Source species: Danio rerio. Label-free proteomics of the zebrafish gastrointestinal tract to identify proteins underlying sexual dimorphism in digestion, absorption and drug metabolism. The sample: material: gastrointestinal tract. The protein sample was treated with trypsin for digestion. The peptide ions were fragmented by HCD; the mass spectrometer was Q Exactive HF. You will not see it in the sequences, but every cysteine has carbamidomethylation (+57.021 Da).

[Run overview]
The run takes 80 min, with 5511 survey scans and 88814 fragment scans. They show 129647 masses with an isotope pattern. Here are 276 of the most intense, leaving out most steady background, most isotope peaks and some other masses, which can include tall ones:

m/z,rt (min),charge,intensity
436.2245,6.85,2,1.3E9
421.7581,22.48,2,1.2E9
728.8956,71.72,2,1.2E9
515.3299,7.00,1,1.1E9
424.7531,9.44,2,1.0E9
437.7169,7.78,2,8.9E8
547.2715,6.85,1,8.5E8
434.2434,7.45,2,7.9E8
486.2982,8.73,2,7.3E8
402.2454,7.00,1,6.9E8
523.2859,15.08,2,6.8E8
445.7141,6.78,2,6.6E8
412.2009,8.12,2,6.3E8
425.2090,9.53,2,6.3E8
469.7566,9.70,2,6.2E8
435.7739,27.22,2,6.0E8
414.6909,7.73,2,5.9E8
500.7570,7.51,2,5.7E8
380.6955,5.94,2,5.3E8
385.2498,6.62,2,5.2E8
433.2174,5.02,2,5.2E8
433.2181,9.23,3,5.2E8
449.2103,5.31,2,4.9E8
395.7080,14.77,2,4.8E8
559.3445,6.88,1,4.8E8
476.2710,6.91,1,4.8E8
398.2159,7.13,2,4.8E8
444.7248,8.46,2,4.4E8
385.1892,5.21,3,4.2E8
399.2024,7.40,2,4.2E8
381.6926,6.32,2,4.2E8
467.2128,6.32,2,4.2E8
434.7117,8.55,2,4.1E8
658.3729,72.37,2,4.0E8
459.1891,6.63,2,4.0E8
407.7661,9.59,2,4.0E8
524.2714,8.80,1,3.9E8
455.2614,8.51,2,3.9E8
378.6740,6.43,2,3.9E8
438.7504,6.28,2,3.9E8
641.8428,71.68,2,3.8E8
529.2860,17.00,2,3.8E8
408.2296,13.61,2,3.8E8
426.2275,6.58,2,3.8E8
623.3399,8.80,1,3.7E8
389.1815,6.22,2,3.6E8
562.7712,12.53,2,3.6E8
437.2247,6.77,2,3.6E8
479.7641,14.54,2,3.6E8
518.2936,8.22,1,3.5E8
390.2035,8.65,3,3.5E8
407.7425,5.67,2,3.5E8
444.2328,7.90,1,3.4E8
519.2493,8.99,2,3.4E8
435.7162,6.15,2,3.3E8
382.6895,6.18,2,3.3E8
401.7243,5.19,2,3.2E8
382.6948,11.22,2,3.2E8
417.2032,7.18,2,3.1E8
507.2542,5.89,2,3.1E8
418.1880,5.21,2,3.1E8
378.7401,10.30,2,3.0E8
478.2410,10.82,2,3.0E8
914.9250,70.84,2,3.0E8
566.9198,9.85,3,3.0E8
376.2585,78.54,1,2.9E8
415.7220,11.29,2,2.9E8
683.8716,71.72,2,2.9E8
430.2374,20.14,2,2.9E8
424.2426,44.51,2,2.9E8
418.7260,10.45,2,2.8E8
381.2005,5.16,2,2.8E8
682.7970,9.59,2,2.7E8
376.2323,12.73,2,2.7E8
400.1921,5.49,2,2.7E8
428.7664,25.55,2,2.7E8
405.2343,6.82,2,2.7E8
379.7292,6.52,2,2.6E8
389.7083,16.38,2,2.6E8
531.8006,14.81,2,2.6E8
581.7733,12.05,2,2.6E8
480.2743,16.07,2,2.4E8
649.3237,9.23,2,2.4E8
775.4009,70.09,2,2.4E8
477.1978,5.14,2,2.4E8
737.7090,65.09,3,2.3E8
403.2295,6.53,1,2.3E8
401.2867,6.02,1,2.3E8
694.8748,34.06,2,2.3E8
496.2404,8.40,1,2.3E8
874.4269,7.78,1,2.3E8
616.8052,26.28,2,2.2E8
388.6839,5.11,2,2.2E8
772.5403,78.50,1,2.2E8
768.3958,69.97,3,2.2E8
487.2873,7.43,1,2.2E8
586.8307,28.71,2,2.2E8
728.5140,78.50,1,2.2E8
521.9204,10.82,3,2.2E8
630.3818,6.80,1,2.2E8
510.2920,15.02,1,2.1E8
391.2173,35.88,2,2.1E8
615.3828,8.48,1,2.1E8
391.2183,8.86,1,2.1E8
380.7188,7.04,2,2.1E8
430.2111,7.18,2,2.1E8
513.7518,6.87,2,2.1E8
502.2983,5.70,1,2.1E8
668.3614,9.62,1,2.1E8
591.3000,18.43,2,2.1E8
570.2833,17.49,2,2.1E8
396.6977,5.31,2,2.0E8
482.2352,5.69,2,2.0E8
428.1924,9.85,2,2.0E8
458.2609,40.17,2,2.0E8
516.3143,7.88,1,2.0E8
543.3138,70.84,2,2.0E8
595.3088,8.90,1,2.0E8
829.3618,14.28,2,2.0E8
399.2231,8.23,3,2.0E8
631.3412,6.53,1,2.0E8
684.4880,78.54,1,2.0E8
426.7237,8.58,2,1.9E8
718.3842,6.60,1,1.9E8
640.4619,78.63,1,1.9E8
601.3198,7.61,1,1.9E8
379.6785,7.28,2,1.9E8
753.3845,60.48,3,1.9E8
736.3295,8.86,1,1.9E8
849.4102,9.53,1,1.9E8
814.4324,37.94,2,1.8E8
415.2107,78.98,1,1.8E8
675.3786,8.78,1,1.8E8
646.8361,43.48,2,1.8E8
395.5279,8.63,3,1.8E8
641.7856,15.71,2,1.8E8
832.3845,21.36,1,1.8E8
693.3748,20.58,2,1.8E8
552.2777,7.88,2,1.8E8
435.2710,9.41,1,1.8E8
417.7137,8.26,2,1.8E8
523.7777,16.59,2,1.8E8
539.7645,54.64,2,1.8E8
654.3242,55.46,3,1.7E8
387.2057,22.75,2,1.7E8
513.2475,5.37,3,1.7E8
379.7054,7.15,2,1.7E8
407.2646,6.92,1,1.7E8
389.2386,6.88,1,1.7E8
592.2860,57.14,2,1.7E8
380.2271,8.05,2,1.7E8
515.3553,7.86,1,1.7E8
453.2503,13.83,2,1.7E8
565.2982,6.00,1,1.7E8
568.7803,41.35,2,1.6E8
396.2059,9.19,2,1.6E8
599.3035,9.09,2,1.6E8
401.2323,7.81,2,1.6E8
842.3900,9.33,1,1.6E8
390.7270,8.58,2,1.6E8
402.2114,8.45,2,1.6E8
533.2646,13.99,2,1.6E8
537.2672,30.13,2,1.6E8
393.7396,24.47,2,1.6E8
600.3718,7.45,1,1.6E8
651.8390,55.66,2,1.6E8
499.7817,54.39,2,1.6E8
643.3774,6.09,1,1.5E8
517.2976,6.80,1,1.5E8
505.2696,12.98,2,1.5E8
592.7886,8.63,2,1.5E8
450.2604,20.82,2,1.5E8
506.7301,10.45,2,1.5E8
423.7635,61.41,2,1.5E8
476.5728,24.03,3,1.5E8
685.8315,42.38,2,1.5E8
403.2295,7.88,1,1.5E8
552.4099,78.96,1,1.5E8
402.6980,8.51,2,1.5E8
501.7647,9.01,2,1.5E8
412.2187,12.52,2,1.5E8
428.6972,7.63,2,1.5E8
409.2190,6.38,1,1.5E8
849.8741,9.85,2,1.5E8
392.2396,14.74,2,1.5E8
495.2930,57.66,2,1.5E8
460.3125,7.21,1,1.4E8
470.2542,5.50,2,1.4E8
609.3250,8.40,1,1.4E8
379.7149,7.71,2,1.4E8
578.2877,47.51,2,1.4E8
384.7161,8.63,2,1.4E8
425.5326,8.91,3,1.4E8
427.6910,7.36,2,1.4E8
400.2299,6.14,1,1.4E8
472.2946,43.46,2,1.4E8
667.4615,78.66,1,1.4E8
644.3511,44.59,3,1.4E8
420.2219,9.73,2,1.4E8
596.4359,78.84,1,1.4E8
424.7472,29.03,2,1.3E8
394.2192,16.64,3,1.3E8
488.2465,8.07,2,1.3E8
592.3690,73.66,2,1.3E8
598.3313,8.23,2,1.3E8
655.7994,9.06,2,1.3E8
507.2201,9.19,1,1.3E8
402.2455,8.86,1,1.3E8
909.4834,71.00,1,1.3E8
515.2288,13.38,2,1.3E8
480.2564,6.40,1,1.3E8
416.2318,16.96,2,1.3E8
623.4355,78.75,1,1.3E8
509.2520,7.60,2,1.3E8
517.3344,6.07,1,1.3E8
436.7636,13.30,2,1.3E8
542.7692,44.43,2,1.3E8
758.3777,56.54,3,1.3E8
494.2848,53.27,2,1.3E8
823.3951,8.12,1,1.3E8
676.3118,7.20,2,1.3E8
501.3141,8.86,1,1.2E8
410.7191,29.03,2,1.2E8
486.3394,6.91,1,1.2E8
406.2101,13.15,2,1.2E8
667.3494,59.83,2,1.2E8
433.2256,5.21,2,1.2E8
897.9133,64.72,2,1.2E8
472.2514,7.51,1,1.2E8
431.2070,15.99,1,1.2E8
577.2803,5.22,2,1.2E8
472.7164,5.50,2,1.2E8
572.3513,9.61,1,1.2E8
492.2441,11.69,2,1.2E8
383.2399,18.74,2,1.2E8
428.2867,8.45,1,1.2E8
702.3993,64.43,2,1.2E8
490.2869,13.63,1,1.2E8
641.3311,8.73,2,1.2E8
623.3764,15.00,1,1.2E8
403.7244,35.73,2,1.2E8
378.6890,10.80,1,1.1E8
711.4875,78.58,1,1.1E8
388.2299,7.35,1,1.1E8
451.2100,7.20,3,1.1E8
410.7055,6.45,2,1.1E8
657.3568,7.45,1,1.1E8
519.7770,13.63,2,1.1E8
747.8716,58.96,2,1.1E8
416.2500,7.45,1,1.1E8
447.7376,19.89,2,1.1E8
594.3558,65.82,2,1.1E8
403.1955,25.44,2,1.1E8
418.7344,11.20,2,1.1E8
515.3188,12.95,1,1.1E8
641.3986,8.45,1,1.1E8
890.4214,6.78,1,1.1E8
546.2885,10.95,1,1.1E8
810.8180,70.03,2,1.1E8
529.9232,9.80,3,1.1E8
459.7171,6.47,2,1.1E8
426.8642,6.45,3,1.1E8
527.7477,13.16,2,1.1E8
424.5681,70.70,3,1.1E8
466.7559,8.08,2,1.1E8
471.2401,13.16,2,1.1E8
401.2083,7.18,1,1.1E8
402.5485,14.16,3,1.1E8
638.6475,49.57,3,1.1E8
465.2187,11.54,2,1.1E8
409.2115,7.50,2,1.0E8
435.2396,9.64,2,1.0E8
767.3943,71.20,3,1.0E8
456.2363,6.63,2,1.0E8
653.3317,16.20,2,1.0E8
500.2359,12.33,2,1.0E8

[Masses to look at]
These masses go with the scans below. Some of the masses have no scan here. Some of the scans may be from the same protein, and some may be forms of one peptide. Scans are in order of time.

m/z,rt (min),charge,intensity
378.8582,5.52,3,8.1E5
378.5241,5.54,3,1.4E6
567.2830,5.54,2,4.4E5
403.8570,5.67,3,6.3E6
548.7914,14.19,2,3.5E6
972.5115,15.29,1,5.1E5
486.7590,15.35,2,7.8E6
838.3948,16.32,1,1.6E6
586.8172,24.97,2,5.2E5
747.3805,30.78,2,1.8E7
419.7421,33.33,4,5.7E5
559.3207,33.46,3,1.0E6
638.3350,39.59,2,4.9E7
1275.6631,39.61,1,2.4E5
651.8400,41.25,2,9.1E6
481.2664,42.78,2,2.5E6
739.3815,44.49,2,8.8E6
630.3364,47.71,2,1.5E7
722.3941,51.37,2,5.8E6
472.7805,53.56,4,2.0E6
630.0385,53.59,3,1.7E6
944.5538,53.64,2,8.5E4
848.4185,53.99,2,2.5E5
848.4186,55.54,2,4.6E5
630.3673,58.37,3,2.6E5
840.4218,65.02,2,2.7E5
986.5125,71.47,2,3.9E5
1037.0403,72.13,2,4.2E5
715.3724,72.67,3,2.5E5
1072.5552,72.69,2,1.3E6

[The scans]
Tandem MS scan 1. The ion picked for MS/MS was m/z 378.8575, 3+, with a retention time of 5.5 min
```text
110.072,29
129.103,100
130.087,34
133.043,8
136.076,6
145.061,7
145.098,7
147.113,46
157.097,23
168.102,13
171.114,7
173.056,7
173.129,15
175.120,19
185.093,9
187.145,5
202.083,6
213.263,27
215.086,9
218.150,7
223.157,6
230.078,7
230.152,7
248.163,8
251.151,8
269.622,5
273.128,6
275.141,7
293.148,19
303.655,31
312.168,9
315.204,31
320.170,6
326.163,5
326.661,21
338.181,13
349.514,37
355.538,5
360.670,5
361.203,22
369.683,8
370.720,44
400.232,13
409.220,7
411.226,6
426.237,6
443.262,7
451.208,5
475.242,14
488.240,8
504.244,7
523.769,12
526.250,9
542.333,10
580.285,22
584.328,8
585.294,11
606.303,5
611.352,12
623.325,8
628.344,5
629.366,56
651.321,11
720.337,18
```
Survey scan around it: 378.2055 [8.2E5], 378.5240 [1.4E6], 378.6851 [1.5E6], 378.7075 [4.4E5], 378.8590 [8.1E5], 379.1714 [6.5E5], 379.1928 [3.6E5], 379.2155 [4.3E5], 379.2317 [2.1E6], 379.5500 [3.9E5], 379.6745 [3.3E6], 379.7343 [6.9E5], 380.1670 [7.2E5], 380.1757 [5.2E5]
Peptide: SPTKGHDYTK as its M+1 isotope
Conf.: 0.99
From: Carboxypeptidase B (cpb1, F1QJN9)
Peaks accounted for: y1-H2O (129.10) | y1 (147.11) | y9+++ (349.51) | y1-NH3 (130.09) | Imm-H (110.07) | a2 (157.10) | y6 (720.34) | y8++ (475.24) | y9++ (523.77) | y4 (526.25) | b2 (185.09) | y2 (248.16) | y2-H2O (230.15) | Imm-Y (136.08) | y3 (411.23) | y6++ (360.67)

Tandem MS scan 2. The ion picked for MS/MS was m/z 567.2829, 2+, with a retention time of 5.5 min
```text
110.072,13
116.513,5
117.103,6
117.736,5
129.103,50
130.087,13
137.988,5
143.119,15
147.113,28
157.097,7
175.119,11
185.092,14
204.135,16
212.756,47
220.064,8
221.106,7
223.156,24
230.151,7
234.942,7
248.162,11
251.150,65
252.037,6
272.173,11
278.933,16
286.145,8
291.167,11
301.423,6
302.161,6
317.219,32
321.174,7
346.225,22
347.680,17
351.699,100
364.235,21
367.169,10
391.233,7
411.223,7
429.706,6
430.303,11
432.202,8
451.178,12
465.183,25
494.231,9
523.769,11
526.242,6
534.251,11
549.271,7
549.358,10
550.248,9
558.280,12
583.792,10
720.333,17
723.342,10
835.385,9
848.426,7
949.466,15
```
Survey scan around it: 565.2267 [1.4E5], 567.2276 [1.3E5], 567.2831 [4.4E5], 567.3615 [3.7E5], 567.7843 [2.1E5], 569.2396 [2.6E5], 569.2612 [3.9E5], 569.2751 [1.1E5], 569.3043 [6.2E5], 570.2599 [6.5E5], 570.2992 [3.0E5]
Peptide: SPTKGHDYTK
Conf.: 0.99
From: Carboxypeptidase B (cpb1, F1QJN9)
Peaks accounted for: y1-H2O (129.10) | y1 (147.11) | y6 (720.33) | y8 (949.47) | b2 (185.09) | y1-NH3 (130.09) | Imm-H (110.07) | p-H2O++ (558.28) | y9++ (523.77) | y2 (248.16) | b7 (723.34) | b9++ (494.23) | y2-H2O (230.15) | y7 (848.43) | a2 (157.10) | y3 (411.22) | y4 (526.24)

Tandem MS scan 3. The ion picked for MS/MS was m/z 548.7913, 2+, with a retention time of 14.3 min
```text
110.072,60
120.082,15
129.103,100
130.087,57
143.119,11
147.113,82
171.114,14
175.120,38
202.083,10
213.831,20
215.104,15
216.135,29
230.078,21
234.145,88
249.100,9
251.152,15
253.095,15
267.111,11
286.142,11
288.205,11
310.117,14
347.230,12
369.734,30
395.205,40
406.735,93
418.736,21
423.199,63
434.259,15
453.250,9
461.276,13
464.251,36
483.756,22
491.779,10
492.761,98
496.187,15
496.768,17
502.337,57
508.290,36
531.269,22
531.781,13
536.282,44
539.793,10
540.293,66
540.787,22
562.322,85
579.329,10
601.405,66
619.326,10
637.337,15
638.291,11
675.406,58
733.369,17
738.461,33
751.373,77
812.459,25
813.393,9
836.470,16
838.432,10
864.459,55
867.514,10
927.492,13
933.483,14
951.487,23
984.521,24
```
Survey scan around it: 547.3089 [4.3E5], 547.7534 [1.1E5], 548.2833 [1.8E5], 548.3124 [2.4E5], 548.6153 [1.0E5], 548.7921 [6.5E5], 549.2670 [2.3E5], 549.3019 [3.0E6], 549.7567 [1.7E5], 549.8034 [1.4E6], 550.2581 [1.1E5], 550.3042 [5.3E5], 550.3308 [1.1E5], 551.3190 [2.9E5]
Peptide: NDEHVTIIR
Conf.: 0.99
From: Carboxypeptidase B (cpb1, F1QJN9)
Peaks accounted for: y5 (601.41) | Imm-H (110.07) | y4 (502.34) | y1 (175.12) | y6 (738.46) | y6++ (369.73) | b2 (230.08) | b4 (496.19) | y7++ (434.26) | y2 (288.21) | y7 (867.51) | y8++ (491.78) | p-H2O++ (539.79) | a2 (202.08)

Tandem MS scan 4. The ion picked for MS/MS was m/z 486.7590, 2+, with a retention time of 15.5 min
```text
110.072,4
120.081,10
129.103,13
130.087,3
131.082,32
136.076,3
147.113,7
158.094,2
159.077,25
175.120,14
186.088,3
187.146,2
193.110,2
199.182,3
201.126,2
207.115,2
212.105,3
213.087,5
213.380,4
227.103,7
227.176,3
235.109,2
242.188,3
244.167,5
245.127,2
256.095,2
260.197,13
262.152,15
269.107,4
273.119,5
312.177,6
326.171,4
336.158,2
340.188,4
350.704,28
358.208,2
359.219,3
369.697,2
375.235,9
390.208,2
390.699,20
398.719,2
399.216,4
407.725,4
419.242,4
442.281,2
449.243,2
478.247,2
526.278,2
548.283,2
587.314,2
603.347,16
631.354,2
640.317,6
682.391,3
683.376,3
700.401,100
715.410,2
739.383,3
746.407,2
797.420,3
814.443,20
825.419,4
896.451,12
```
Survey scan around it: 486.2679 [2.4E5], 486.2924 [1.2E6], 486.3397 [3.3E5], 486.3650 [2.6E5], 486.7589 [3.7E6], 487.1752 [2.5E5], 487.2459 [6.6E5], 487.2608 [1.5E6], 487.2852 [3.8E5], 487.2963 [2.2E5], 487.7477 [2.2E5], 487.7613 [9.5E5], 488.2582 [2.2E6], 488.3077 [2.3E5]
Peptide: SANPDLISR
Conf.: 0.99
From: Carboxypeptidase B (cpb1, F1QJN9)
Peaks accounted for: y6 (700.40) | a2 (131.08) | y6++ (350.70) | b2 (159.08) | y7 (814.44) | y5 (603.35) | y2 (262.15) | y1 (175.12) | y3 (375.24) | internal PD (213.09) | b3 (273.12) | internal PDL (326.17) | y7-NH3++ (399.22) | y7++ (407.73) | internal LI (227.18) | internal AN (186.09) | y7-NH3 (797.42) | internal NP (212.11) | y6-NH3 (683.38) | y6-H2O (682.39) | internal LI-CO (199.18) | y3-NH3 (358.21) | y7-H2O++ (398.72) | b3-NH3 (256.10) | internal IS (201.13) | a3 (245.13) | y1-NH3 (158.09) | p-NH3++ (478.25)

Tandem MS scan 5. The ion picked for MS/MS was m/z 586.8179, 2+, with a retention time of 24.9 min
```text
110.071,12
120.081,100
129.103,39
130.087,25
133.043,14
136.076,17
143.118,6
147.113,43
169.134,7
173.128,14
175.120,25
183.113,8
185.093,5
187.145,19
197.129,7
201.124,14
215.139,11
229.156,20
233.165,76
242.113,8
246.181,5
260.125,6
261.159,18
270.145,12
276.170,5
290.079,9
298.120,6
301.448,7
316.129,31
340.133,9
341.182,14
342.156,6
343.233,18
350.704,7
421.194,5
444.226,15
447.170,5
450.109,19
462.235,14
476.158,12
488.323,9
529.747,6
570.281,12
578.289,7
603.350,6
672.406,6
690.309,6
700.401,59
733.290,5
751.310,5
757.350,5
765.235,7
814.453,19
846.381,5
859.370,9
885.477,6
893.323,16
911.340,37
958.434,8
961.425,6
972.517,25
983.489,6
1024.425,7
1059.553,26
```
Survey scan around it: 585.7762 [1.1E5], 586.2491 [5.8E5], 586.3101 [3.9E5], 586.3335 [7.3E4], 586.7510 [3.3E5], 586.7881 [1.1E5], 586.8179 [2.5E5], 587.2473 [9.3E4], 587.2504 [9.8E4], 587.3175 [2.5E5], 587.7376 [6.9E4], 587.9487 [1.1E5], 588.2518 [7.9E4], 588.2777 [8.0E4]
Relative to scan 4, this peptide measures about 200.12 Da heavier. Recurring here: that scan's y1, y5, y6, y6++ and y7.
Peptide: ISSANPDLISR
Conf.: 0.99
From: Carboxypeptidase B (cpb1, F1QJN9)
Peaks accounted for: y6 (700.40) | y10 (1059.55) | y1 (175.12) | y9 (972.52) | y7 (814.45) | b2 (201.12) | b4-H2O (341.18) | a2 (173.13) | b3-H2O (270.15) | y4 (488.32) | b2-H2O (183.11) | y6++ (350.70) | y8 (885.48) | y5 (603.35)

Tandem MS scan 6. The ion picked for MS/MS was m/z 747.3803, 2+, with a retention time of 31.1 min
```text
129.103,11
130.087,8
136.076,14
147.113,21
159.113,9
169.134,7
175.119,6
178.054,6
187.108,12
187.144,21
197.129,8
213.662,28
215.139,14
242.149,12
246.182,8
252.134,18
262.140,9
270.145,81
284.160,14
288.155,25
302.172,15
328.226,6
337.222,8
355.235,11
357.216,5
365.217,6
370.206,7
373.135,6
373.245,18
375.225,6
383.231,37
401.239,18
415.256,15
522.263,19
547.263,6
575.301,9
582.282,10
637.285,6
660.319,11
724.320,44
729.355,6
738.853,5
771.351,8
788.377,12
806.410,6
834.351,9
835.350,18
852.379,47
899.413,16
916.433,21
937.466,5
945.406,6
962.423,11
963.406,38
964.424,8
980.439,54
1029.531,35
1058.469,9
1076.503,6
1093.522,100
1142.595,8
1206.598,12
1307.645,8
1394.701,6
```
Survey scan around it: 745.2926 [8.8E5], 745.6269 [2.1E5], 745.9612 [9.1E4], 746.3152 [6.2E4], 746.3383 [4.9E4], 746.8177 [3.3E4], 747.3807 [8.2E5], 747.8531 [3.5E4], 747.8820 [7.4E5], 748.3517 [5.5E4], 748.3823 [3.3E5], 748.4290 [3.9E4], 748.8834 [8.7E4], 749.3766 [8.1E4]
Peptide: VSTILQQSDM(ox)EVK
Conf.: 0.99
From: Carboxypeptidase B (cpb1, F1QJN9)
Peaks accounted for: y9 (1093.52) | b3-H2O (270.15) | y8 (980.44) | y7 (852.38) | y6 (724.32) | y8-NH3 (963.41) | b4-H2O (383.23) | b3 (288.16) | internal TI-CO (187.14) | y8-CH4SO (916.43) | y1 (147.11) | y4 (522.26) | y7-NH3 (835.35) | a4 (373.25) | b4 (401.24) | internal STI (302.17) | internal STIL (415.26) | internal STI-H2O (284.16) | internal TI (215.14) | internal LQ (242.15) | y7-CH4SO (788.38) | y10 (1206.60) | b2 (187.11) | internal ILQ (355.24) | y1-H2O (129.10) | y8-H2O (962.42) | y6-CH4SO (660.32) | a2 (159.11) | y1-NH3 (130.09) | internal TI-H2O (197.13) | y2 (246.18) | y11 (1307.65) | internal LQQ (370.21) | internal TIL (328.23) | y9-NH3 (1076.50) | y5 (637.29) | y9++ (547.26) | y12 (1394.70) | y3 (375.23) | y3-H2O (357.22)

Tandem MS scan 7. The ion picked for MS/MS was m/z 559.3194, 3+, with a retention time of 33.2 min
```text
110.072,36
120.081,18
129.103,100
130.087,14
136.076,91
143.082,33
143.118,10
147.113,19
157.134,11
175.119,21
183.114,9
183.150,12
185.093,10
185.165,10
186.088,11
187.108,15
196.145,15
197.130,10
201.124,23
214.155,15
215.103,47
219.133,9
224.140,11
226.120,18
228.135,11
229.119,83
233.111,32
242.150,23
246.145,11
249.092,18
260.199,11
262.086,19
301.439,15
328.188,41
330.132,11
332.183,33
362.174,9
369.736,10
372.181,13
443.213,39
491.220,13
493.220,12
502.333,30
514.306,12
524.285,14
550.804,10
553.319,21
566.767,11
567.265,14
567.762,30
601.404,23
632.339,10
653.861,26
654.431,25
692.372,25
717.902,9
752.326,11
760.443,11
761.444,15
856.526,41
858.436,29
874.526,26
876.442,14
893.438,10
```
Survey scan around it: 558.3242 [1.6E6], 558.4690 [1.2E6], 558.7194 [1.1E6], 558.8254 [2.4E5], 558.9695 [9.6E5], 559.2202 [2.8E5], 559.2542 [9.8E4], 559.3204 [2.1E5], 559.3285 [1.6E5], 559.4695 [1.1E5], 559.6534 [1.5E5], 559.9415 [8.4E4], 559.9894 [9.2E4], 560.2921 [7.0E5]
Compared with scan 3, the neutral mass is about 579.37 Da heavier. Shared peaks include scan 3's y1, y4, y5 and y6++.
Peptide: QLKPINDEHVTIIR
Conf.: 0.75
From: Carboxypeptidase B (cpb1, F1QJN9), if the peptide is right
Peaks accounted for: Imm-H (110.07) | y4 (502.33) | y11++ (653.86) | b2 (242.15) | y5 (601.40) | y1 (175.12) | p-H2O+++ (553.32) | a2 (214.16) | b2-H2O (224.14) | y6++ (369.74) | y12++ (717.90)

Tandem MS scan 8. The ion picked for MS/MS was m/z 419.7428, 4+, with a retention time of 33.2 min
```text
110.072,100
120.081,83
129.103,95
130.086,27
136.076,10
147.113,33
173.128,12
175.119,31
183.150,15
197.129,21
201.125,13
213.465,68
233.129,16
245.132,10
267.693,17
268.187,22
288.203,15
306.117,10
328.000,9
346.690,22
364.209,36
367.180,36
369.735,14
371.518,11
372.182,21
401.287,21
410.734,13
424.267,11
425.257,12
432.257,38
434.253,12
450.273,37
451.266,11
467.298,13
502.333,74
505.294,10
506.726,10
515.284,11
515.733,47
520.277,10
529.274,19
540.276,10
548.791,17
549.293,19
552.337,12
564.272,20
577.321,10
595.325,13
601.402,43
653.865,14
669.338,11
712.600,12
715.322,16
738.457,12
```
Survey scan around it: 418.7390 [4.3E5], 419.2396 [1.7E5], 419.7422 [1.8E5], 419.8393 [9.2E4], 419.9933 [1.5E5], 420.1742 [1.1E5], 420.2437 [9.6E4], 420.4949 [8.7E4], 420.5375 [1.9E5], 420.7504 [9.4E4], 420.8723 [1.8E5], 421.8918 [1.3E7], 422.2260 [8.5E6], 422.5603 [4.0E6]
Against scan 3, this peptide measures about 579.37 Da heavier. Recurring here: scan 3's y1, y2, y4, y5, y6, y6++ and y7++.
Peptide: QLKPINDEHVTIIR
Conf.: 0.99
From: Carboxypeptidase B (cpb1, F1QJN9)
Peaks accounted for: Imm-H (110.07) | y4 (502.33) | y5 (601.40) | b4-NH3 (450.27) | y1 (175.12) | y3 (401.29) | y9++ isotope (549.29) | b9-H2O++ (529.27) | y9++ (548.79) | y2 (288.20) | y6++ (369.74) | y11++ (653.87) | b4 (467.30) | y7++ (434.25) | y6 (738.46) | internal HVTI (451.27) | y9-NH3++ (540.28)

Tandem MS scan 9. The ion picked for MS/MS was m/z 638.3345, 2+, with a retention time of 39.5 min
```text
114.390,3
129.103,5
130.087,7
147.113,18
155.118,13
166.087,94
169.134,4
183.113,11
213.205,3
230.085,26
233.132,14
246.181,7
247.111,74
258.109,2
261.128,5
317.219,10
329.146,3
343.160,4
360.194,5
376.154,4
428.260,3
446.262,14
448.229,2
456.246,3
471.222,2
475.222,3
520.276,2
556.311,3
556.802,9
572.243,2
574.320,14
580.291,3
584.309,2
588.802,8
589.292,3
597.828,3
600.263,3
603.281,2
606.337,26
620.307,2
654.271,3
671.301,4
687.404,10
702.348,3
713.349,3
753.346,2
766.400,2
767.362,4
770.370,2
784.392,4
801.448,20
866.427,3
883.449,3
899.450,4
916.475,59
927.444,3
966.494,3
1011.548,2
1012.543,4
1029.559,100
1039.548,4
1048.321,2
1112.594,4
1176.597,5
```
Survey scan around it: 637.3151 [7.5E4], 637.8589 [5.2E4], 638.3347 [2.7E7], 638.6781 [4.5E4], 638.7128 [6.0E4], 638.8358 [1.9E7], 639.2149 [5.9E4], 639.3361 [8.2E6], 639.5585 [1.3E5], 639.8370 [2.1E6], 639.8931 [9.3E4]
Peptide: VM(ox)IDNLQEAVK
Conf.: 0.99
From: Carboxypeptidase B (cpb1, F1QJN9)
Peaks accounted for: y9 (1029.56) | b2 (247.11) | y8 (916.48) | p-CH4SO++ (606.34) | y7 (801.45) | y1 (147.11) | y5 (574.32) | internal M(ox)I-CO (233.13) | y4 (446.26) | b2-CH4SO (183.11) | y3 (317.22) | y6 (687.40) | y10-CH4SO++ (556.80) | y10++ (588.80) | y2 (246.18) | y1-NH3 (130.09) | y10 (1176.60) | y1-H2O (129.10) | b3 (360.19) | internal M(ox)I (261.13) | internal M(ox)ID (376.15) | internal IDN (343.16) | y10-CH4SO (1112.59) | y8-NH3 (899.45) | b4 (475.22) | internal QEA (329.15) | y10-NH3++ (580.29) | y5-H2O (556.31) | b6 (702.35) | b9-CH4SO (966.49) | internal IDNL (456.25) | internal QE (258.11) | y9-H2O (1011.55) | internal DNLQ (471.22) | b5-NH3 (572.24)

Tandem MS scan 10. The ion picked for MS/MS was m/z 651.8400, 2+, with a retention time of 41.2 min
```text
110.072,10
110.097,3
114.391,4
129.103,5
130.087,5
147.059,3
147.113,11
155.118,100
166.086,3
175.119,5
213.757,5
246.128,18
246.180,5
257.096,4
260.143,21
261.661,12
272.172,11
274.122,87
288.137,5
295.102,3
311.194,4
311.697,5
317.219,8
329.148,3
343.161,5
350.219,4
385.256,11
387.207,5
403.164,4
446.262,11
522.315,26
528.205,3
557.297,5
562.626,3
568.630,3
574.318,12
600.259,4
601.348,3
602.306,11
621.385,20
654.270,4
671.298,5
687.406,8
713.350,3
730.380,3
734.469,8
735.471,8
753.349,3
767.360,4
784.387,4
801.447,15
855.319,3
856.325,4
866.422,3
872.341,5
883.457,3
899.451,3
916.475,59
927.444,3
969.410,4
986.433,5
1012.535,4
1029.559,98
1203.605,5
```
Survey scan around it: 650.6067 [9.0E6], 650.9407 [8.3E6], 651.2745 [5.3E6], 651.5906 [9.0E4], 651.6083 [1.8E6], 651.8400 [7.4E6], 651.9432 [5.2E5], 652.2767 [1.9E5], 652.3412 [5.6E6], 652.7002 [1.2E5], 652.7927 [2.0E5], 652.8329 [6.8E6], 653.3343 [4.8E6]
Peptide: none found

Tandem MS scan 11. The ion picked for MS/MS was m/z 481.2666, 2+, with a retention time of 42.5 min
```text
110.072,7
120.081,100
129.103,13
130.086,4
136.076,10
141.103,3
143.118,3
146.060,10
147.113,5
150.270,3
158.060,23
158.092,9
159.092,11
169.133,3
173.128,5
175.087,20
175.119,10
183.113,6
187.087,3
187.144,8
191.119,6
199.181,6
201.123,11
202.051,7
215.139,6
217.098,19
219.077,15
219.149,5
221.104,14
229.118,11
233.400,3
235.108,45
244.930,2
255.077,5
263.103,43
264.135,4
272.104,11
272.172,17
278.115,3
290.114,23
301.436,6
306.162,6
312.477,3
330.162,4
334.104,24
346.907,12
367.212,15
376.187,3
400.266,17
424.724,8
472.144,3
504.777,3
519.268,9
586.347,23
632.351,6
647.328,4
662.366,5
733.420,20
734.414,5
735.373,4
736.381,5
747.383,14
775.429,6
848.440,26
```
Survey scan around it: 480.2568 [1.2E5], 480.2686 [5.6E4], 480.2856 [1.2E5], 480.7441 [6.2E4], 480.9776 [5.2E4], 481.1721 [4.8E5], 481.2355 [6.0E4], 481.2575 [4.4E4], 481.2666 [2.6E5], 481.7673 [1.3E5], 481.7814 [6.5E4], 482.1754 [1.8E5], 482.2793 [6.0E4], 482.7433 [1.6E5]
Peptide: LDFWKPR
Conf.: 0.99
From: Carboxypeptidase B (cpb1, F1QJN9)
Peaks accounted for: Imm-F (120.08) | y6 (848.44) | y4 (586.35) | y5 (733.42) | y2 (272.17) | y3 (400.27) | y5++ (367.21) | b2 (229.12) | Imm-W (159.09) | a2 (201.12) | y1 (175.12) | y1-NH3 (158.09) | y6++ (424.72) | b3 (376.19)

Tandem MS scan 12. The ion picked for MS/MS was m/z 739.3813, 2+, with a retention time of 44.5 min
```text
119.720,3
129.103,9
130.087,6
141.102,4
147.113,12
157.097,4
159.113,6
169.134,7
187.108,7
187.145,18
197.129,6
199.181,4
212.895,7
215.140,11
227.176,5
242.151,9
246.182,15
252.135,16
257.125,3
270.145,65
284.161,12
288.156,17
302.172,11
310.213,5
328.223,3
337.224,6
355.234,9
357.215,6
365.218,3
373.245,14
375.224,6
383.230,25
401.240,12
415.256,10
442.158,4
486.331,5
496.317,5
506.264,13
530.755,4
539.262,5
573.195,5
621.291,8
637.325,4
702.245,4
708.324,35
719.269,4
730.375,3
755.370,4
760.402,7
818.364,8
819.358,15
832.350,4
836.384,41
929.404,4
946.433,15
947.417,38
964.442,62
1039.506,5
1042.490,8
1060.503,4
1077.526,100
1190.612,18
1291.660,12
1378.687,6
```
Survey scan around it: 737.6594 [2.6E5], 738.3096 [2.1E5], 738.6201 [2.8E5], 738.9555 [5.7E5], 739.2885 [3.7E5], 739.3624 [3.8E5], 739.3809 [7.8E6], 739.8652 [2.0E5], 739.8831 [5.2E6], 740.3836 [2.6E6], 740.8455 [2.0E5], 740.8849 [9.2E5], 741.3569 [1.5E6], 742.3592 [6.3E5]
Compared with scan 6, this peptide measures about 16.00 Da lighter. Shared peaks include scan 6's b2, b3, b4, y1, y2 and y3. Shifted by that mass: that scan's y4 to 506.26, y5 to 621.29, y6 to 708.32, y7 to 836.38, y8 to 964.44.
Peptide: VSTILQQSDMEVK
Conf.: 0.99
From: Carboxypeptidase B (cpb1, F1QJN9)
Peaks accounted for: y9 (1077.53) | b3-H2O (270.15) | y8 (964.44) | y7 (836.38) | y8-NH3 (947.42) | y6 (708.32) | b4-H2O (383.23) | y10 (1190.61) | internal TI-CO (187.15) | b3 (288.16) | y7-NH3 (819.36) | y2 (246.18) | y8-H2O (946.43) | a4 (373.25) | y4 (506.26) | b4 (401.24) | y1 (147.11) | internal STI-H2O (284.16) | y11 (1291.66) | internal TI (215.14) | internal STI (302.17) | internal STIL (415.26) | internal ILQ (355.23) | internal LQ (242.15) | y1-H2O (129.10) | y5 (621.29) | b2 (187.11) | internal TI-H2O (197.13) | a2 (159.11) | y1-NH3 (130.09) | y12 (1378.69) | y3-H2O (357.22) | y3 (375.22) | b5-H2O (496.32) | internal IL (227.18) | y9++ (539.26) | internal TIL-H2O (310.21) | y9-NH3 (1060.50) | y9-NH3++ (530.76) | internal IL-CO (199.18) | y11-H2O++ (637.33) | p-H2O++ (730.38) | internal QQ (257.13) | internal TIL (328.22)

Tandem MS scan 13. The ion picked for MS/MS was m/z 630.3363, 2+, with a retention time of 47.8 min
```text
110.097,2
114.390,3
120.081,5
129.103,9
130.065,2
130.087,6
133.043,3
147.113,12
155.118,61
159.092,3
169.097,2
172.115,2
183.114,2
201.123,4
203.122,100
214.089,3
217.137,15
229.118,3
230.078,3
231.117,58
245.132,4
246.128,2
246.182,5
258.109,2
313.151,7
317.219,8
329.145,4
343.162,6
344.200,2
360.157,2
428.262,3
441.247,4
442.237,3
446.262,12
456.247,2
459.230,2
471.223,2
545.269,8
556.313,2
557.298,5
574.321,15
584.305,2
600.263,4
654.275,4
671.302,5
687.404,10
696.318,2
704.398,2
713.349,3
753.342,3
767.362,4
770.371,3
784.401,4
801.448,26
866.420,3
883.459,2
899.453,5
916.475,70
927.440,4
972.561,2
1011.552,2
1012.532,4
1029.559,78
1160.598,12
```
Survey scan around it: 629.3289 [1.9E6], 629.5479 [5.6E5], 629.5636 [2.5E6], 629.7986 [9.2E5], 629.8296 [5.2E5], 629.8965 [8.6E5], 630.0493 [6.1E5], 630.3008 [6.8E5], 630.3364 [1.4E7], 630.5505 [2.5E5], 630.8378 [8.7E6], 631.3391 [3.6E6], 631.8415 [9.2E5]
Compared with scan 9, the neutral mass is about 16.00 Da lighter. The peaks in common include that scan's y2, y3, y4, y5, y6, y7, y8 and y9. Shifted by that mass: that scan's b2 to 231.12, b3 to 344.20, b4 to 459.23, y10 to 1160.60.
Peptide: VMIDNLQEAVK
Conf.: 0.99
From: Carboxypeptidase B (cpb1, F1QJN9)
Peaks accounted for: a2 (203.12) | y9 (1029.56) | y8 (916.48) | b2 (231.12) | y7 (801.45) | internal MI-CO (217.14) | y5 (574.32) | y10 (1160.60) | y1 (147.11) | y4 (446.26) | y6 (687.40) | y1-H2O (129.10) | y3 (317.22) | internal IDN (343.16) | y1-NH3 (130.09) | y5-NH3 (557.30) | y8-NH3 (899.45) | y2 (246.18) | internal QEA (329.15) | internal MI (245.13) | y9-NH3 (1012.53) | internal ID-CO (201.12) | internal ID (229.12) | internal DN (230.08) | internal MID (360.16) | internal IDNL (456.25) | b3 (344.20) | b4 (459.23) | internal QE (258.11) | internal DNLQ (471.22) | y5-H2O (556.31) | y9-H2O (1011.55)

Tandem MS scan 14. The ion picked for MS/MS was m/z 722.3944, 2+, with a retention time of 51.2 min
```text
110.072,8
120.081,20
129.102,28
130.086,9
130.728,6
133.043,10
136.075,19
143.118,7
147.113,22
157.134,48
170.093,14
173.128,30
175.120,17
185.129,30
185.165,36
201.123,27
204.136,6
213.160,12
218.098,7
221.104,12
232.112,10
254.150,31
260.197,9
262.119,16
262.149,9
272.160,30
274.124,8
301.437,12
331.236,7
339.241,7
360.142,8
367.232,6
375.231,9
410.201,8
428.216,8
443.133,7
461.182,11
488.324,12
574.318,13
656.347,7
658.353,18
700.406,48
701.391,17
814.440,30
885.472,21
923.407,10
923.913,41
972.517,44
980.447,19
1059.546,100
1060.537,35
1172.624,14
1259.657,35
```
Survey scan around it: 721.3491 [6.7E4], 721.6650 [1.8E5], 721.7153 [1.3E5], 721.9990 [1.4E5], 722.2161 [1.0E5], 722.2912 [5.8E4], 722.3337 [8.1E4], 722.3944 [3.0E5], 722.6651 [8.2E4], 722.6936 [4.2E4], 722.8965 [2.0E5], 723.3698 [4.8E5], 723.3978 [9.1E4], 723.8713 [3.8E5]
Relative to scan 5, this peptide measures about 271.15 Da heavier. Recurring here: scan 5's y1, y4, y6, y7, y8, y9 and y10.
Peptide: AISISSANPDLISR
Conf.: 0.99
From: Carboxypeptidase B (cpb1, F1QJN9)
Peaks accounted for: y10 (1059.55) | y6 (700.41) | a2 (157.13) | y9 (972.52) | y12 (1259.66) | b3-H2O (254.15) | y7 (814.44) | b2 (185.13) | b3 (272.16) | internal IS-CO (173.13) | internal IS (201.12) | y8 (885.47) | y1 (175.12) | y11 (1172.62) | y4 (488.32) | y2 (262.15) | y3 (375.23) | b4-H2O (367.23)

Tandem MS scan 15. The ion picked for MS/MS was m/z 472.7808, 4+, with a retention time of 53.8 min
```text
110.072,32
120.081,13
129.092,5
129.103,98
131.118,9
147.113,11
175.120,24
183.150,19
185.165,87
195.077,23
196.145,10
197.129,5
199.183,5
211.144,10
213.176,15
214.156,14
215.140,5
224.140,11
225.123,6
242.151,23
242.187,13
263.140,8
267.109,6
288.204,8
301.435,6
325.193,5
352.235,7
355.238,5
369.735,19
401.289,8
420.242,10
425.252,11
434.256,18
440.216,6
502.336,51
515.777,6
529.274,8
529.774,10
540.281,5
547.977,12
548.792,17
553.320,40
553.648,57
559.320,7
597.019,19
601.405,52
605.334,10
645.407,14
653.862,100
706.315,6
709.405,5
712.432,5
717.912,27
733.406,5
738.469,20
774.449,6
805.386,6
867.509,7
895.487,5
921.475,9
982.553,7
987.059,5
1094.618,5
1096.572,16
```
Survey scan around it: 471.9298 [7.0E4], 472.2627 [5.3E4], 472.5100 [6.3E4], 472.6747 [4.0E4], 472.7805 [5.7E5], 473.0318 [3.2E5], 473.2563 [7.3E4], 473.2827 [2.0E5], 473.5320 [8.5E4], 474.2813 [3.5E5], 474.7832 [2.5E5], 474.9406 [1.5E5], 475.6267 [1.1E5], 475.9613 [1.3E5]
Relative to scan 8, this peptide measures about 212.15 Da heavier. Recurring here: scan 8's y3, y4, y5, y6, y6++, y7++, y9++ and y11++.
Peptide: VLQLKPINDEHVTIIR
Conf.: 0.99
From: Carboxypeptidase B (cpb1, F1QJN9)
Peaks accounted for: y11++ (653.86) | a2 (185.17) | y5 (601.41) | y4 (502.34) | Imm-H (110.07) | y12++ (717.91) | y1 (175.12) | internal LQ (242.15) | y6 (738.47) | y6++ (369.74) | y15+++ (597.02) | internal PI-CO (183.15) | y7++ (434.26) | y9++ (548.79) | y9 (1096.57) | internal LQ-CO (214.16) | internal LK (242.19) | y7-H2O++ (425.25) | y10++ (605.33) | internal PI (211.14) | y3 (401.29) | y2 (288.20) | y7 (867.51) | y14+++ (559.32) | internal EH (267.11) | y13++ (774.45) | internal PINDEH (706.32) | internal PIND (440.22) | y9-NH3++ (540.28) | internal TI (215.14) | internal TI-H2O (197.13) | internal LQL (355.24)

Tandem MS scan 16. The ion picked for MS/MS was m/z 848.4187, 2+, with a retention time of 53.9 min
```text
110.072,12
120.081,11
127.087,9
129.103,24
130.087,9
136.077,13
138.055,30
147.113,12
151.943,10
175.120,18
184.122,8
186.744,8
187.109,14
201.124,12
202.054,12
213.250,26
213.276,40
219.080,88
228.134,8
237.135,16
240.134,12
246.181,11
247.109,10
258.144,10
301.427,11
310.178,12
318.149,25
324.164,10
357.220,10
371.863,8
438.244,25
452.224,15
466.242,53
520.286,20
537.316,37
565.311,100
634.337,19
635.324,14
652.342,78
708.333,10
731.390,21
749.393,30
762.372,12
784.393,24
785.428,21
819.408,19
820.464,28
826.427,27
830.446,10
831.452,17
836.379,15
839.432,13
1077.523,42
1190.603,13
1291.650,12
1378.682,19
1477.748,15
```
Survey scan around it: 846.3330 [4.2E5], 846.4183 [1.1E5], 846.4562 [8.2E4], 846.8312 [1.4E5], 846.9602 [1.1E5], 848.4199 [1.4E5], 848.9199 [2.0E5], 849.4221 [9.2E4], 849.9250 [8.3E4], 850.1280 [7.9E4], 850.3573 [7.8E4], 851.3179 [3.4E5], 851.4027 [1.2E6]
Relative to scan 12, the neutral mass is about 218.07 Da heavier. Shared peaks include scan 12's y1, y2, y6, y7, y9, y10, y11 and y12.
Peptide: AM(ox)VSTILQQSDMEVK
Conf.: 0.99
From: Carboxypeptidase B (cpb1, F1QJN9)
Peaks accounted for: b2 (219.08) | y9 (1077.52) | b3 (318.15) | y1-H2O (129.10) | y12 (1378.68) | y7 (836.38) | y13 (1477.75) | y10 (1190.60) | y11 (1291.65) | y1 (147.11) | y2 (246.18) | y6 (708.33) | y1-NH3 (130.09)

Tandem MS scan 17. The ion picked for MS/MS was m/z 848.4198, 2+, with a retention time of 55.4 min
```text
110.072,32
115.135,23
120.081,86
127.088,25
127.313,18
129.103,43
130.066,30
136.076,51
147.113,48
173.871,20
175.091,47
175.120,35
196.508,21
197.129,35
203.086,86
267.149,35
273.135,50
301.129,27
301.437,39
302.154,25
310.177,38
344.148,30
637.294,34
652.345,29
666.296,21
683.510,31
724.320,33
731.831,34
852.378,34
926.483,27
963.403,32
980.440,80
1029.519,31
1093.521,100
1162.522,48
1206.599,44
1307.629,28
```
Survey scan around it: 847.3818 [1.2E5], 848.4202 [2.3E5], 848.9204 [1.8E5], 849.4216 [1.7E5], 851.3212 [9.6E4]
Compared with scan 6, the neutral mass is about 202.08 Da heavier. Recurring here: that scan's y1, y5, y6, y7, y8, y9 and y10.
Peptide: AMVSTILQQSDM(ox)EVK
Conf.: 0.99
From: Carboxypeptidase B (cpb1, F1QJN9)
Peaks accounted for: y9 (1093.52) | b2 (203.09) | y8 (980.44) | y1 (147.11) | a2 (175.09) | y10 (1206.60) | y1-H2O (129.10) | y5 (637.29) | y7 (852.38) | y6 (724.32) | y8-NH3 (963.40) | y9-CH4SO (1029.52) | b3 (302.15)

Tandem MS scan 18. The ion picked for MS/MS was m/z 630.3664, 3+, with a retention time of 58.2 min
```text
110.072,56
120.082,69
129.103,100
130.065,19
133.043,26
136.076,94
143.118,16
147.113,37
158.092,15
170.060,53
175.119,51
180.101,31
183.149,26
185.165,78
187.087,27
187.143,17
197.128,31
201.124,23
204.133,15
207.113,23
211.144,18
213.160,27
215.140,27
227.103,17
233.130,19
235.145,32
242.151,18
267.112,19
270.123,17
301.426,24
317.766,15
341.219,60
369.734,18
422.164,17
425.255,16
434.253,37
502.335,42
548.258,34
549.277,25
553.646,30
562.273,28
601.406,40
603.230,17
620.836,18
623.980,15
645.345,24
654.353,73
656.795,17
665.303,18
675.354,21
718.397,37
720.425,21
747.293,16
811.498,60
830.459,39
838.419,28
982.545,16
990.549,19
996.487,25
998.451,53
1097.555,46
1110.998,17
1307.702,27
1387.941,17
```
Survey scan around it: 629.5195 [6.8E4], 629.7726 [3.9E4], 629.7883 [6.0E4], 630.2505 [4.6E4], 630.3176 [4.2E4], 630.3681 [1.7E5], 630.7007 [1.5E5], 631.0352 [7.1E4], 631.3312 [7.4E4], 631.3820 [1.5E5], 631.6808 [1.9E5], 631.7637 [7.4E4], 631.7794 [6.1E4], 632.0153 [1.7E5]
Against scan 15, this peptide measures about 0.98 Da heavier. Shared peaks include scan 15's y1, y4, y5, y6++ and y7++. Moved by the same mass, divided by the ion's charge: that scan's y9 to 1097.56, y9++ to 549.28, y11++ to 654.35, y12++ to 718.40.
Peptide: VLQLKPIN(deam)DEHVTIIR
Conf.: 0.98
From: Carboxypeptidase B (cpb1, F1QJN9)
Peaks accounted for: a2 (185.17) | y11++ (654.35) | b3 (341.22) | Imm-H (110.07) | y1 (175.12) | y9 (1097.56) | y4 (502.34) | y5 (601.41) | y14-NH3++ (830.46) | y7++ (434.25) | y12++ (718.40) | b2 (213.16) | y11 (1307.70) | y9++ (549.28) | y11-H2O++ (645.35) | y6++ (369.73) | y8 (982.55) | y7-H2O++ (425.26) | y1-NH3 (158.09)

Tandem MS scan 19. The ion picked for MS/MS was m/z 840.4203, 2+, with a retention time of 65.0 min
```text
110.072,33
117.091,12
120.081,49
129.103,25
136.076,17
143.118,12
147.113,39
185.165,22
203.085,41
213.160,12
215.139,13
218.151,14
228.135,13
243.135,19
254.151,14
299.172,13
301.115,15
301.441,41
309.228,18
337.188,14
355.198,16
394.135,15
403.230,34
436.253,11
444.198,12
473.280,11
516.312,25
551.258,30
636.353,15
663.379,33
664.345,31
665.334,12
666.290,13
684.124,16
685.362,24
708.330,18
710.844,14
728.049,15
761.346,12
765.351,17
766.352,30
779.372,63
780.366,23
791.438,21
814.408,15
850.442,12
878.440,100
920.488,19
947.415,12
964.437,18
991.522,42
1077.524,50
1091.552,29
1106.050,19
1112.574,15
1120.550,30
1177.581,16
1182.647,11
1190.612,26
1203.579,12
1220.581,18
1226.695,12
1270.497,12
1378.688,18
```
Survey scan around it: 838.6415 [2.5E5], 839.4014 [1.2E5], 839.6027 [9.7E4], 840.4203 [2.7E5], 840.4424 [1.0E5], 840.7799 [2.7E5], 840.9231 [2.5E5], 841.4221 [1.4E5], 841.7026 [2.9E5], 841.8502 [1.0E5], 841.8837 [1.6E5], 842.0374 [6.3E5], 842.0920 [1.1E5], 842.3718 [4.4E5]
Compared with scan 16, this peptide measures about 16.00 Da lighter. The peaks in common include scan 16's y1, y6, y9, y10 and y12. Moved by the same mass: scan 16's b2 to 203.09.
Peptide: AMVSTILQQSDMEVK
Conf.: 0.99
From: Carboxypeptidase B (cpb1, F1QJN9)
Peaks accounted for: y9 (1077.52) | b2 (203.09) | y1 (147.11) | y10 (1190.61) | y1-H2O (129.10) | y8 (964.44) | y6 (708.33) | y12 (1378.69) | y8-NH3 (947.42)

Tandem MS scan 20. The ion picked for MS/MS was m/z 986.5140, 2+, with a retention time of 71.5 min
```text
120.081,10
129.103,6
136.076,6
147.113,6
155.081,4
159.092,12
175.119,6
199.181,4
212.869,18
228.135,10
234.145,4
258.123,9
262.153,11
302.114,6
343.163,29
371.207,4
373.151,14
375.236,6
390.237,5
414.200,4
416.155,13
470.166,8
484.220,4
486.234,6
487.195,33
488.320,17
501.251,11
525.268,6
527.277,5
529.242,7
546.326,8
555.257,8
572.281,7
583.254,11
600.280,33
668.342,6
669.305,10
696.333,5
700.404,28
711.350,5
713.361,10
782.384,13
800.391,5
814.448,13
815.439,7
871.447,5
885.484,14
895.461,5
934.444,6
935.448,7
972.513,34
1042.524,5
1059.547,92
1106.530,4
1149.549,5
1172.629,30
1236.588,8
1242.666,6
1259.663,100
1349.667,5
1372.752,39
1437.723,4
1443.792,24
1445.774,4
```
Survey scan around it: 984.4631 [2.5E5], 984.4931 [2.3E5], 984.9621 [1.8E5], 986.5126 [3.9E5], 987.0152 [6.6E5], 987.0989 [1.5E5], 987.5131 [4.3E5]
Against scan 14, the neutral mass is about 528.24 Da heavier. Recurring here: that scan's y4, y6, y7, y8, y9, y10, y11 and y12. Shifted by that mass: scan 14's b2 to 713.36 (b6 here), b3 to 800.39 (b7 here).
Peptide: INDWAISISSANPDLISR
Conf.: 0.99
From: Carboxypeptidase B (cpb1, F1QJN9)
Peaks accounted for: y12 (1259.66) | y10 (1059.55) | y13 (1372.75) | y9 (972.51) | b5 (600.28) | internal NDWA (487.20) | y11 (1172.63) | b3 (343.16) | y6 (700.40) | y14 (1443.79) | y4 (488.32) | y8 (885.48) | internal DWA (373.15) | y7 (814.45) | b7-H2O (782.38) | internal NDW (416.16) | Imm-W (159.09) | y2 (262.15) | a4 (501.25) | b5-NH3 (583.25) | b6 (713.36) | b2 (228.14) | internal WA (258.12) | a5 (572.28) | b4 (529.24) | y15++ (815.44) | y3 (375.24) | y1 (175.12) | internal DW (302.11) | internal DWAI (486.23) | b6-NH3 (696.33) | y10-NH3 (1042.52) | b7 (800.39) | b8-H2O (895.46) | internal WAI (371.21)

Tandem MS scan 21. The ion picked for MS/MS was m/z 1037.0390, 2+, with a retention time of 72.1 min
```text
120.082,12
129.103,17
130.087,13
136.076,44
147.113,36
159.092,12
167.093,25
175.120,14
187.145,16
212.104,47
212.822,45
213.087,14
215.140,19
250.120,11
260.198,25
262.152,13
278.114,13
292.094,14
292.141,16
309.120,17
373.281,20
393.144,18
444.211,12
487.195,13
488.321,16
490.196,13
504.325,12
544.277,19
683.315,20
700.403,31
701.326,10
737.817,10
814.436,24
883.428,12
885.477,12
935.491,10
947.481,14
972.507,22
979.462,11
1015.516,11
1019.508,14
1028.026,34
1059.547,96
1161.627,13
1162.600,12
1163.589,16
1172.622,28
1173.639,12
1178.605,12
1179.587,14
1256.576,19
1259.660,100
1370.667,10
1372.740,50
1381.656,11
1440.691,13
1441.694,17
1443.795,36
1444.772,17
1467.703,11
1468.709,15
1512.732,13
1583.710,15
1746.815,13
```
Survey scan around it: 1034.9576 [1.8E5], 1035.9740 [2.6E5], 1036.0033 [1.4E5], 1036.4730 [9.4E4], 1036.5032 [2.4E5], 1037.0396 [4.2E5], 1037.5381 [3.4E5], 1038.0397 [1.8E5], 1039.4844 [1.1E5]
Compared with scan 20, the neutral mass is about 101.05 Da heavier. Shared peaks include that scan's y7, y8, y9, y10, y11, y12, y13 and y14. Moved by the same mass: that scan's b3 to 444.21 (b4 here), b5 to 701.33 (b6 here).
Peptide: TINDWAISISSANPDLISR
Conf.: 0.99
From: Carboxypeptidase B (cpb1, F1QJN9)
Peaks accounted for: y12 (1259.66) | y10 (1059.55) | y13 (1372.74) | internal NP (212.10) | y14 (1443.80) | p-H2O++ (1028.03) | y6 (700.40) | y11 (1172.62) | y7 (814.44) | y9 (972.51) | b6-H2O (683.32) | b2 (215.14) | y4 (488.32) | a2 (187.15) | internal PD (213.09) | y1 (175.12) | y2 (262.15) | internal NDWA (487.20) | y8 (885.48) | Imm-W (159.09) | b4 (444.21) | b8-H2O (883.43) | b6 (701.33)

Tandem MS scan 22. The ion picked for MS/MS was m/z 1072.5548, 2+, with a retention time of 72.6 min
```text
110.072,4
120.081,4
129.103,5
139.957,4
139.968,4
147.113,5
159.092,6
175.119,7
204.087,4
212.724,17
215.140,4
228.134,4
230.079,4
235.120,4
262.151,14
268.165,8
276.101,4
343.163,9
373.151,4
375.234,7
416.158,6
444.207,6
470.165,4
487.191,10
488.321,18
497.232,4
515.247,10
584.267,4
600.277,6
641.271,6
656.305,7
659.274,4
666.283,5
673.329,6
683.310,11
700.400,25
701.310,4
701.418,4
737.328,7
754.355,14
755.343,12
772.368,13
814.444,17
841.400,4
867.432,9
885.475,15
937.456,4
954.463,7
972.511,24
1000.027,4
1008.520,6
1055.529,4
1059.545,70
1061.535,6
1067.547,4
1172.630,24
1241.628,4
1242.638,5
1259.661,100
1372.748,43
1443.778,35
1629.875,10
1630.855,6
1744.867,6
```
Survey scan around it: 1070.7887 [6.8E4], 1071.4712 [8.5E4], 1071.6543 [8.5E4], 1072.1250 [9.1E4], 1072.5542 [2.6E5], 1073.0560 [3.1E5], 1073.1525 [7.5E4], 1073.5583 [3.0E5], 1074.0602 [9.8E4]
Against scan 21, the neutral mass is about 71.03 Da heavier. Recurring here: scan 21's y7, y8, y9, y10, y11, y12, y13 and y14. Shifted by that mass: that scan's b4 to 515.25 (b5 here), b6 to 772.37 (b7 here).
Peptide: ATINDWAISISSANPDLISR
Conf.: 0.99
From: Carboxypeptidase B (cpb1, F1QJN9)
Peaks accounted for: y12 (1259.66) | y10 (1059.55) | y13 (1372.75) | y14 (1443.78) | y6 (700.40) | y9 (972.51) | y11 (1172.63) | y4 (488.32) | y7 (814.44) | y8 (885.48) | y2 (262.15) | b7-H2O (754.36) | b7 (772.37) | b7-NH3 (755.34) | b6-H2O (683.31) | internal NDWA (487.19) | y15 (1629.88) | b5 (515.25) | internal IND (343.16) | b8-H2O (867.43) | b3-H2O (268.17) | y1 (175.12) | b9-H2O (954.46) | y3 (375.23) | internal TIND (444.21) | Imm-W (159.09) | internal NDW (416.16) | y12-NH3 (1242.64) | internal ND (230.08) | internal TI (215.14) | internal DWA (373.15) | internal IN (228.13) | b5-H2O (497.23) | b12-H2O (1241.63) | b10-H2O (1067.55)

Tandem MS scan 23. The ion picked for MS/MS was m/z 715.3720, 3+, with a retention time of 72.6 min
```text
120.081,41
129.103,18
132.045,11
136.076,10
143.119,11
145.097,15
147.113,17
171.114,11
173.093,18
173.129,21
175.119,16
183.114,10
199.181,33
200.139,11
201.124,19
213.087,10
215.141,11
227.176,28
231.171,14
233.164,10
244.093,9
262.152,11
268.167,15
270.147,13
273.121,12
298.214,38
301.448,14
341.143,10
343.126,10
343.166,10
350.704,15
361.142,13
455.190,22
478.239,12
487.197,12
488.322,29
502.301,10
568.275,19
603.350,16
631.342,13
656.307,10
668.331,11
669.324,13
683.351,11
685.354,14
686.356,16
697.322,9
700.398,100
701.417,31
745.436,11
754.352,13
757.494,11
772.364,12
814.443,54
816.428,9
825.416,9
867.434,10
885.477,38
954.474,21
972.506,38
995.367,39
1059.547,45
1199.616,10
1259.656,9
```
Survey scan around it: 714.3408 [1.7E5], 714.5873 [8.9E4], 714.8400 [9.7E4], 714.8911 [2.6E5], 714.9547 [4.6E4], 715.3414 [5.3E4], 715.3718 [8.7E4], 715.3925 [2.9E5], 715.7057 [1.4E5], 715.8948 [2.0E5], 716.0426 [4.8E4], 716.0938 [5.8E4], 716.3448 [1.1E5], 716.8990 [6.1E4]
Same neutral mass as scan 22, at another charge and at about the same time. Recurring here: that scan's y2, y4, y6, y7, y8, y9, y10 and y12.
Peptide: ATINDWAISISSANPDLISR
Conf.: 0.99
From: Carboxypeptidase B (cpb1, F1QJN9)
Peaks accounted for: y6 (700.40) | y7 (814.44) | y10 (1059.55) | y8 (885.48) | y9 (972.51) | internal LI-CO (199.18) | y4 (488.32) | internal LI (227.18) | b9-H2O (954.47) | internal IS-CO (173.13) | internal IS (201.12) | b2 (173.09) | y5 (603.35) | y1 (175.12) | a2 (145.10) | b3-H2O (268.17) | y6++ (350.70) | b7-H2O (754.35) | b7 (772.36) | internal NDWA (487.20) | y9-NH3++ (478.24) | internal SAN (273.12) | internal TI (215.14) | y2 (262.15) | internal PD (213.09) | b8-H2O (867.43) | internal IS-H2O (183.11) | y12 (1259.66)

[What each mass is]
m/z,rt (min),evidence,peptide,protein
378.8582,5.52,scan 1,SPTKGHDYTK as its M+1 isotope,cpb1
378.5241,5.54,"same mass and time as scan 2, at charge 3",SPTKGHDYTK,cpb1
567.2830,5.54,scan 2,SPTKGHDYTK,cpb1
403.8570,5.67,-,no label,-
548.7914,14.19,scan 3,NDEHVTIIR,cpb1
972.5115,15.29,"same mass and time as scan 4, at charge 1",SANPDLISR,cpb1
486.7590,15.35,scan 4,SANPDLISR,cpb1
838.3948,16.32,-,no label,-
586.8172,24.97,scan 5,ISSANPDLISR,cpb1
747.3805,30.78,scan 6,VSTILQQSDM(ox)EVK,cpb1
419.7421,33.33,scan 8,QLKPINDEHVTIIR,cpb1
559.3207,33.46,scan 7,QLKPINDEHVTIIR (uncertain),"cpb1, if the peptide is right"
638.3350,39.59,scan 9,VM(ox)IDNLQEAVK,cpb1
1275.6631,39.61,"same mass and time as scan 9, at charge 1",VM(ox)IDNLQEAVK,cpb1
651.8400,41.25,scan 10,no label,-
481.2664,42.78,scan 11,LDFWKPR,cpb1
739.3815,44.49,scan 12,VSTILQQSDMEVK,cpb1
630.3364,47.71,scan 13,VMIDNLQEAVK,cpb1
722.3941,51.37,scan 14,AISISSANPDLISR,cpb1
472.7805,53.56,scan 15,VLQLKPINDEHVTIIR,cpb1
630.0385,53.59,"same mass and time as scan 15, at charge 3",VLQLKPINDEHVTIIR,cpb1
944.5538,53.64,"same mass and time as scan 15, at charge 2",VLQLKPINDEHVTIIR,cpb1
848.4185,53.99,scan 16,AM(ox)VSTILQQSDMEVK,cpb1
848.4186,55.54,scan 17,AMVSTILQQSDM(ox)EVK,cpb1
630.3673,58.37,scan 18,VLQLKPIN(deam)DEHVTIIR,cpb1
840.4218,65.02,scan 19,AMVSTILQQSDMEVK,cpb1
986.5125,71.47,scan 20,INDWAISISSANPDLISR,cpb1
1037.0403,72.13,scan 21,TINDWAISISSANPDLISR,cpb1
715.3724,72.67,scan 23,ATINDWAISISSANPDLISR,cpb1
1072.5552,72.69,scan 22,ATINDWAISISSANPDLISR,cpb1

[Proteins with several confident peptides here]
- Scans 1, 2, 3, 4, 5, 6, 8, 9, 11, 12, 13, 14, 15, 16, 17, 18, 19, 20, 21, 22 and 23: 14 peptides of Carboxypeptidase B (cpb1, F1QJN9). These scans cover residues 25-40, 48-54, 75-100, 107-116 and 121-140 of its 416 residues. Scan 7 may belong here too.